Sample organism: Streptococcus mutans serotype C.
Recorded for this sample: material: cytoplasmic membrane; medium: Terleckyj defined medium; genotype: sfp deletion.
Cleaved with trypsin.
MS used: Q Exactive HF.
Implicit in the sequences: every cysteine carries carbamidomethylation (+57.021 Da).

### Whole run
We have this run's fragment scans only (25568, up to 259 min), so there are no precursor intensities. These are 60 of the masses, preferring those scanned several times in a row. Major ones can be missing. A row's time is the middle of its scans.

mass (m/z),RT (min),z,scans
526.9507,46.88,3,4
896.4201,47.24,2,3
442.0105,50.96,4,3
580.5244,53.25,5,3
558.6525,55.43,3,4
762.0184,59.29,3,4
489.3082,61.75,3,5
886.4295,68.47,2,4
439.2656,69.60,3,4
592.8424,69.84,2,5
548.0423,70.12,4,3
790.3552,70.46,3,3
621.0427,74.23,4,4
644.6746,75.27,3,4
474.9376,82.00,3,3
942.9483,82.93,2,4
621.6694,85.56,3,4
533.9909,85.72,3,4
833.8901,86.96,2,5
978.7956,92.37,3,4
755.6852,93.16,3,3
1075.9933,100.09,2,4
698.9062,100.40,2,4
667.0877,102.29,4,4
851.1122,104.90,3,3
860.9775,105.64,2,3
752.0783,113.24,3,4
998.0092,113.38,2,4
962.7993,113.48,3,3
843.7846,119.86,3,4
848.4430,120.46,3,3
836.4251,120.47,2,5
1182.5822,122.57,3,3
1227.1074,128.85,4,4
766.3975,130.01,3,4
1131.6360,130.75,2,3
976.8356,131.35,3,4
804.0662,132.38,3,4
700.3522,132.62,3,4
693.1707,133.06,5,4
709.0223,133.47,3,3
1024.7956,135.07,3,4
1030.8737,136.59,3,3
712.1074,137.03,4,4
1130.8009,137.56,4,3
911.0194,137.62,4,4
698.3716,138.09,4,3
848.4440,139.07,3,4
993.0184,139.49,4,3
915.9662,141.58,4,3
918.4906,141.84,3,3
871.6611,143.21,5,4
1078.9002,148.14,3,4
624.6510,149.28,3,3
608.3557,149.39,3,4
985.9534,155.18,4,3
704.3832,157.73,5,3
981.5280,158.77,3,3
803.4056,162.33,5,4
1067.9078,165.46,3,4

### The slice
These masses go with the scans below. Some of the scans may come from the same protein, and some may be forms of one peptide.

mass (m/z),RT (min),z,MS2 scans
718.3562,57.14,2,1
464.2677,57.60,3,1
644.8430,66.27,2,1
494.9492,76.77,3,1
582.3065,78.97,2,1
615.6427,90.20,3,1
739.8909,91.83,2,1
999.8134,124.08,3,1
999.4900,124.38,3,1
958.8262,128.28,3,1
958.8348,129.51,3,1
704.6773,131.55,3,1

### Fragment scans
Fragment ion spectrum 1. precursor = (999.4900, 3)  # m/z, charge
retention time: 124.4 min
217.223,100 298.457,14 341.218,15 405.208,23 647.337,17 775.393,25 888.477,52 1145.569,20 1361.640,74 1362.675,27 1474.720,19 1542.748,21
Hits: {"QPEFTQVDLETSFLSEQEIQEITER": "highly likely, 90%"}
Identified fragments: y3 +TER = 405.208; y5 +EI = 647.337; y6 +Q = 775.393; y7 +I = 888.477; y9 +QE = 1145.569; y11 +SE = 1361.640; y12 +L = 1474.720

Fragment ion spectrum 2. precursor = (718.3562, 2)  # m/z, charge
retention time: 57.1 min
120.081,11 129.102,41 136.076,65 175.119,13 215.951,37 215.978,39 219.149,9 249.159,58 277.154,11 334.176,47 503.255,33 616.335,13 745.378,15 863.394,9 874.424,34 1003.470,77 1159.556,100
Hits: {"IYGVEEEIAQER": "almost certain, 99%"}
Identified fragments: y1 +R = 175.119; y4 +AQE = 503.255; y5 +I = 616.335; y6 +E = 745.378; y7 +E = 874.424; y8 +E = 1003.470; y10 +GV = 1159.556; b2 +IY = 277.154; b3 +G = 334.176; a2 = 249.159; Y immonium = 136.076

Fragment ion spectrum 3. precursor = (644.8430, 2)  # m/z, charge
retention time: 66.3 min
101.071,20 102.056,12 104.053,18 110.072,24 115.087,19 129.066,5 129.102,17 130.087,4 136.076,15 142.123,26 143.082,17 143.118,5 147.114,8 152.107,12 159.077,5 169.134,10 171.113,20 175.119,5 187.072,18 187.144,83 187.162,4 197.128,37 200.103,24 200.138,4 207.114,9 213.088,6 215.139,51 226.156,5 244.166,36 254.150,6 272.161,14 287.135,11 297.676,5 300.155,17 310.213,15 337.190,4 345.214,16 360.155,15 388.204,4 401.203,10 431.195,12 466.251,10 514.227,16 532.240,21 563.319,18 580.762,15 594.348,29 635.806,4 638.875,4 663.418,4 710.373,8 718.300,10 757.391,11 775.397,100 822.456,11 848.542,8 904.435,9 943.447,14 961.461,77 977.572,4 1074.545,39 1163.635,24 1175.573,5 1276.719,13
Hits: {"LTLGEPDFATPK": "almost certain, 99%"}
Identified fragments: y1 +K = 147.114; y2 +P = 244.166; y3 +T = 345.214; y5 +FA = 563.319; y7 +PD = 775.397; y7 2+ = 388.204; y8 +E = 904.435; y9 +G = 961.461; y10 +L = 1074.545; b2 +LT = 215.139; y1-H2O = 129.102; y1-NH3 = 130.087; y2-H2O = 226.156; y7-H2O = 757.391; y9-H2O = 943.447; b2-H2O = 197.128; b3-H2O = 310.213; a2 = 187.144; int LG-CO = 143.118; int LG = 171.113; int PD = 213.088; int TLG-H2O = 254.150; int TLG = 272.161; int PDF = 360.155; int TLGE = 401.203; E immonium = 102.056
Probably co-isolated: EGLMTTIHAYTGDQMVLDGPHRK, charge 4, m/z 643.32; its peaks: b2 = 187.072; b3 = 300.155; b4 = 431.195; b5 = 532.240; y5 = 594.348; y7 = 822.456

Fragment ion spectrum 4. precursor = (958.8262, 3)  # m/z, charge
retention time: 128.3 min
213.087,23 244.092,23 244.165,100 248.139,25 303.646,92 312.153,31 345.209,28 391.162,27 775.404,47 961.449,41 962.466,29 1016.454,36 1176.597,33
Relative to scan 3, this peptide measures about 1585.79 Da heavier. The peaks in common include that scan's y2, y3, y7 and y9.
Hits: {"QFDQSISDIPDVLKLTLGEPDFATPK": "about even, 60%"}
Identified fragments: y2 +PK = 244.165; y3 +T = 345.209; y7 = 775.404; y9 +GE = 961.449; b3 +QFD = 391.162; b9-H2O = 1016.454; a2 = 248.139; int PD = 213.087; int DQ = 244.092; int PDV = 312.153

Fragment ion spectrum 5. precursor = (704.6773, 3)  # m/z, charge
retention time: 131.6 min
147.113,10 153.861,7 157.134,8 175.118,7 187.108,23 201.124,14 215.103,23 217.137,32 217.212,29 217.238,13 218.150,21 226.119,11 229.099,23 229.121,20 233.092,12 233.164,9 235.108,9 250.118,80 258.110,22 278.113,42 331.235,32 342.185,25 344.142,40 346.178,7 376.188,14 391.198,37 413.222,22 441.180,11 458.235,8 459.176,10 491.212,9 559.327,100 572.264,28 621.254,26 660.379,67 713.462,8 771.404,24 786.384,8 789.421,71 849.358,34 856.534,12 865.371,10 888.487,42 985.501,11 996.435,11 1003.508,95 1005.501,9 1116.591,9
Hits: {"NYLDDLDFIDVETPMLAK": "almost certain, 99%"}
Identified fragments: y1 +K = 147.113; y2 +A = 218.150; y3 +L = 331.235; y5 +PM = 559.327; y6 +T = 660.379; y7 +E = 789.421; y8 +V = 888.487; y9 +D = 1003.508; y10 +I = 1116.591; b2 +NY = 278.113; b3 +L = 391.198; b5 +DD = 621.254; b7 +LD = 849.358; b8 +F = 996.435; y2-NH3 = 201.124; y7-H2O = 771.404; y9-H2O = 985.501; a2 = 250.118; int DV-CO = 187.108; int DV = 215.103; int PM = 229.099; int PML = 342.185; int LDD = 344.142; int LDF = 376.188; int PMLA = 413.222; int DDLD = 459.176; int DLDF = 491.212

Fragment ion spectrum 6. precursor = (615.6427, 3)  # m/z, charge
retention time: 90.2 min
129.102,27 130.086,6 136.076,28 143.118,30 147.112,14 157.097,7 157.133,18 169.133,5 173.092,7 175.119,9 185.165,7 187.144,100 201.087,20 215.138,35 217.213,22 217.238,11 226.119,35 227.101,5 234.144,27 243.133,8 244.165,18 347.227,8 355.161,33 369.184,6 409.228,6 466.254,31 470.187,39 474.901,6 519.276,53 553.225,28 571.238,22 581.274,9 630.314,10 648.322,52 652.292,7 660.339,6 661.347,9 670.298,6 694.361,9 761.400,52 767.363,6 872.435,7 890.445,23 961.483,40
Hits: {"TLPQEDTVAELEGDLSK": "almost certain, 99%"}
Identified fragments: y1 +K = 147.112; y2 +S = 234.144; y3 +L = 347.227; y5 +GD = 519.276; y6 +E = 648.322; y7 +L = 761.400; y8 +E = 890.445; y9 +A = 961.483; y14 2+ = 767.363; y16 2+ +LP = 872.435; b2 +TL = 215.138; y1-H2O = 129.102; y1-NH3 = 130.086; y6-H2O = 630.314; a2 = 187.144; int AE-CO = 173.092; int AE = 201.087; int PQ = 226.119; int EL = 243.133; int PQE = 355.161; int PQED = 470.187; int PQEDT = 571.238; int PQEDTV = 670.298

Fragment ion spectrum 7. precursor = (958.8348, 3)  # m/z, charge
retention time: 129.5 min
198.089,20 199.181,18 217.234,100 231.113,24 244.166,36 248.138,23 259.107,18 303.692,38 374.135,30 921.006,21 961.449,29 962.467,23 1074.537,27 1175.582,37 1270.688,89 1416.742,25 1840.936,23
Compared with scan 3, the neutral mass is about 1585.81 Da heavier. The peaks in common include that scan's y2, y9 and y10.
Hits: {"QFDQSISDIPDVLKLTLGEPDFATPK": "about even, 60%"}
Identified fragments: y2 +PK = 244.166; y9 = 961.449; y10 +L = 1074.537; y11 +T = 1175.582; y13 +KL = 1416.742; y17 2+ = 921.006; y12-H2O = 1270.688; b2-NH3 = 259.107; b3-NH3 = 374.135; a2 = 248.138

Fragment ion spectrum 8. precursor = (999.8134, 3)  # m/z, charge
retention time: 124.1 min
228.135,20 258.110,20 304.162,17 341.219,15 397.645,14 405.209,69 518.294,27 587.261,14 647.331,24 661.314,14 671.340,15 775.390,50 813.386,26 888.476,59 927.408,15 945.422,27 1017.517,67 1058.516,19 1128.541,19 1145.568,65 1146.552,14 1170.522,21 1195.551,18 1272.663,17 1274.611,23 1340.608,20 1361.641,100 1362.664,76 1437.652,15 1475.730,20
Hits: {"QPEFTQVDLETSFLSEQEIQEITER selected as M+1": "highly likely, 85%"}
Identified fragments: y2 +ER = 304.162; y3 +T = 405.209; y4 +I = 518.294; y5 +E = 647.331; y6 +Q = 775.390; y7 +I = 888.476; y8 +E = 1017.517; y9 +Q = 1145.568; y10 +E = 1274.611; y11 +S = 1361.641; b8 = 945.422; b9 +L = 1058.516; y9-NH3 = 1128.541; b7-NH3 = 813.386; b8-H2O = 927.408; b10-NH3 = 1170.522; int QV = 228.135

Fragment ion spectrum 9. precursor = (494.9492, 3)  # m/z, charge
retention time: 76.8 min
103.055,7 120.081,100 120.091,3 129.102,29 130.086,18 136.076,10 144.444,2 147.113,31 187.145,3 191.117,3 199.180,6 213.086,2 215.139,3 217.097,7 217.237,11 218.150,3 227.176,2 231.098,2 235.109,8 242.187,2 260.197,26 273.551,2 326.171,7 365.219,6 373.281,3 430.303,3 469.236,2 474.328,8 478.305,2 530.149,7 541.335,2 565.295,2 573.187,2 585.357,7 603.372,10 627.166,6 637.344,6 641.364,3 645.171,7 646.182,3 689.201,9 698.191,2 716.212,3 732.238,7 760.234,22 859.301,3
Hits: {"IIKPDGAFYIFAK": "almost certain, 99%"}
Identified fragments: y1 +K = 147.113; y2 +A = 218.150; y3 +F = 365.219; y4 +I = 478.305; y5 +Y = 641.364; b2 +II = 227.176; y1-H2O = 129.102; y1-NH3 = 130.086; a2 = 199.180; int PD = 213.086; int IK = 242.187; F immonium = 120.081; Y immonium = 136.076

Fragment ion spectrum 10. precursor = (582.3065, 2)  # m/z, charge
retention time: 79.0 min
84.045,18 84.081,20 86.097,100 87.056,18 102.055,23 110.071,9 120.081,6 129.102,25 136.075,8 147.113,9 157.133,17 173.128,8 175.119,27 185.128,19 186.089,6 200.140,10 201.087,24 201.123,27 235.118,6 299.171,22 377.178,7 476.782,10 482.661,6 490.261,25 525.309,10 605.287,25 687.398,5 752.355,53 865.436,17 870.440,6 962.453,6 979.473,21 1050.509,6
Hits: {"LANLFDISDR": "almost certain, 99%"}
Identified fragments: y1 +R = 175.119; y3 +SD = 377.178; y4 +I = 490.261; y5 +D = 605.287; y6 +F = 752.355; y7 +L = 865.436; y8 +N = 979.473; y9 +A = 1050.509; b2 +LA = 185.128; b3 +N = 299.171; y8-NH3 = 962.453; a2 = 157.133; int IS-CO = 173.128; int AN = 186.089; int IS = 201.123; L/I immonium = 86.097; N immonium = 87.056; F immonium = 120.081

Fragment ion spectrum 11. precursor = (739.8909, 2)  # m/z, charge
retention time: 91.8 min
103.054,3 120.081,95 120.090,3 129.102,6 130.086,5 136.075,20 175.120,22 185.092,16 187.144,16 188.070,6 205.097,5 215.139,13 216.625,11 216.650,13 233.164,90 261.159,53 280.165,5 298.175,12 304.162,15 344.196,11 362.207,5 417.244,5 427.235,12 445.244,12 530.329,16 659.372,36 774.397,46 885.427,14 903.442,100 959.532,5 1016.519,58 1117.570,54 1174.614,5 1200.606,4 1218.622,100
Hits: {"FLTTIEDELIER": "almost certain, 99%"}
Identified fragments: y1 +R = 175.120; y2 +E = 304.162; y3 +I = 417.244; y4 +L = 530.329; y5 +E = 659.372; y6 +D = 774.397; y7 +E = 903.442; y8 +I = 1016.519; y9 +T = 1117.570; y10 +T = 1218.622; b2 +FL = 261.159; b3 +T = 362.207; y7-H2O = 885.427; y10-H2O = 1200.606; b3-H2O = 344.196; b4-H2O = 445.244; a2 = 233.164; int LT-CO = 187.144; int LT = 215.139; F immonium = 120.081

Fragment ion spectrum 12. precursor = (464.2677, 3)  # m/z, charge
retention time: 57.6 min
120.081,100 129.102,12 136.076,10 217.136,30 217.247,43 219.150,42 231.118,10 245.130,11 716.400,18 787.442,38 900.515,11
Hits: {"FVMLLAGKENIR": "highly likely, 90%"}
Identified fragments: y6 = 716.400; y7 +A = 787.442; y8 +L = 900.515; a2 = 219.150; int ML-CO = 217.136; int VM = 231.118; int ML = 245.130; F immonium = 120.081

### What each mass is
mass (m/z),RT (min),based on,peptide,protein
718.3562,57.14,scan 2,IYGVEEEIAQER,ABC transporter ATP-binding protein (A0AAX1K418)
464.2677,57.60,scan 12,FVMLLAGKENIR,aspS2
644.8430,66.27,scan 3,LTLGEPDFATPK,Aminotransferase (Q8DWM1)
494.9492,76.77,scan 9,IIKPDGAFYIFAK,Aminotransferase (Q8DWM1)
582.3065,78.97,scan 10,LANLFDISDR,ABC transporter ATP-binding protein (A0AAX1K418)
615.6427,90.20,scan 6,TLPQEDTVAELEGDLSK,aspS2
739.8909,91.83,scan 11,FLTTIEDELIER,aspS2
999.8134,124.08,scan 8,QPEFTQVDLETSFLSEQEIQEITER selected as M+1,aspS2
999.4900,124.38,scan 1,QPEFTQVDLETSFLSEQEIQEITER,aspS2
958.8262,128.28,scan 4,QFDQSISDIPDVLKLTLGEPDFATPK (uncertain),"Aminotransferase (Q8DWM1), if the peptide is right"
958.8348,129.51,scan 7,QFDQSISDIPDVLKLTLGEPDFATPK (uncertain),"Aminotransferase (Q8DWM1), if the peptide is right"
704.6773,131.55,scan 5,NYLDDLDFIDVETPMLAK,aspS2

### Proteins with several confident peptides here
- Scans 1, 5, 6, 8, 11 and 12: 5 peptides of Aspartate--tRNA ligase 2 (aspS2, Q8DRV9). These scans cover residues 153-170, 229-253, 366-377, 447-463 and 533-544 of its 589 residues.
- Scans 2 and 10: 2 peptides of ABC transporter ATP-binding protein (IGS65_003035, A0AAX1K418). These scans cover residues 101-112 and 116-125 of its 248 residues.
- Scans 3 and 9: 2 peptides of Aminotransferase (SMU_24, Q8DWM1). These scans cover residues 35-46 and 314-326 of its 391 residues. Scans 4 and 7 may belong here too.